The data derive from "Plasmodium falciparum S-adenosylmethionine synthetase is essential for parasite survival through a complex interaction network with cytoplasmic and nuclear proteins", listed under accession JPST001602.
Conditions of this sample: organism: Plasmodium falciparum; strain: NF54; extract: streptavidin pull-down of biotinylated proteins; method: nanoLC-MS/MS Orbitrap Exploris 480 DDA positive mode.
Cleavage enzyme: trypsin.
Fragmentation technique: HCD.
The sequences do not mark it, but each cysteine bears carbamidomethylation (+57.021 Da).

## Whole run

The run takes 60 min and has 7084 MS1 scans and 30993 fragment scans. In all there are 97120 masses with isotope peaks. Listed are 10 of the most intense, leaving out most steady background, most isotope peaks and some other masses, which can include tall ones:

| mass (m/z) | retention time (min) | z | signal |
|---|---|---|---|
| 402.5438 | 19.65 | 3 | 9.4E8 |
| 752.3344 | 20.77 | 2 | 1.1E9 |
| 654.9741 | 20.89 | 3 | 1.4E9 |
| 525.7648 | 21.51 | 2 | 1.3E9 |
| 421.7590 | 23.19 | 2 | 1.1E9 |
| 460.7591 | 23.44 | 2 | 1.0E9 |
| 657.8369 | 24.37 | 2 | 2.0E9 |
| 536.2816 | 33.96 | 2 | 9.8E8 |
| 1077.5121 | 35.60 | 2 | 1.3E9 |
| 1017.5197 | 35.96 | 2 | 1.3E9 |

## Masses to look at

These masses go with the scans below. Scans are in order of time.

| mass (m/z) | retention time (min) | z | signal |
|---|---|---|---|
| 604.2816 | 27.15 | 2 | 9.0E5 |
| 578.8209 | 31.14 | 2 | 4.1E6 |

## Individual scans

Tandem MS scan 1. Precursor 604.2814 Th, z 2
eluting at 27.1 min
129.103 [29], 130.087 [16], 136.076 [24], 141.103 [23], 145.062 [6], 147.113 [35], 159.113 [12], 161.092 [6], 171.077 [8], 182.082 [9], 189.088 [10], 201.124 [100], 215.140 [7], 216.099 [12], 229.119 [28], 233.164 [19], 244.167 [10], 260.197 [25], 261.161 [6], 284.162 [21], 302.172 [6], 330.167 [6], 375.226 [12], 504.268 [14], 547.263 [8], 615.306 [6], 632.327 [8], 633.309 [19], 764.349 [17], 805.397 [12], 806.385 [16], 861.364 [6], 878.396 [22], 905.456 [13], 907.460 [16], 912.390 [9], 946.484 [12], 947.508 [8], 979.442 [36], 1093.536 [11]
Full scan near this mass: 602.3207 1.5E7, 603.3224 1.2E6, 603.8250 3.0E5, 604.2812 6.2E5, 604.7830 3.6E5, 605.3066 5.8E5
Candidate peptides:
- DLTNMEEDLK	0.99
Marked peaks: 129.10 (y1-H2O); 130.09 (y1-NH3); 147.11 (y1); 201.12 (a2); 215.14 (internal LT); 216.10 (internal TN); 229.12 (b2); 260.20 (y2); 302.17 (a3); 330.17 (b3); 375.23 (y3); 504.27 (y4); 615.31 (y5-H2O); 633.31 (y5); 764.35 (y6); 861.36 (y7-NH3); 878.40 (y7); 979.44 (y8)

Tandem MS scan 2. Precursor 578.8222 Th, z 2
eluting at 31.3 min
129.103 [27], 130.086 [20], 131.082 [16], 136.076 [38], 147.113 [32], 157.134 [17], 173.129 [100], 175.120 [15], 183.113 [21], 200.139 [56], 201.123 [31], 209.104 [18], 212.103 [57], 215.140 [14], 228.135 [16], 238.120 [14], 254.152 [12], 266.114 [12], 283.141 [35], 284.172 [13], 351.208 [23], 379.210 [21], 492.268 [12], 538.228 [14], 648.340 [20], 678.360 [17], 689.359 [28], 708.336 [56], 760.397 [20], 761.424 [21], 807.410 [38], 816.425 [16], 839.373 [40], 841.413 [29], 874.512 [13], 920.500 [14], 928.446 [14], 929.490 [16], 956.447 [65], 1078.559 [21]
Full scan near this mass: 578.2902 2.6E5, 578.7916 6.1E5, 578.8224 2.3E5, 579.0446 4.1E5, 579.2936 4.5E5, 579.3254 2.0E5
Candidate peptides:
- NPALLVLCEK	0.90
Marked peaks: 129.10 (y1-H2O); 130.09 (y1-NH3); 147.11 (y1); 212.10 (b2); 266.11 (b3-NH3); 283.14 (b3); 648.34 (y5); 761.42 (y6); 874.51 (y7)

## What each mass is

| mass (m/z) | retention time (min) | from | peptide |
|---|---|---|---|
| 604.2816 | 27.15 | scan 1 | DLTNMEEDLK |
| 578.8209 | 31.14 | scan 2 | NPALLVLCEK |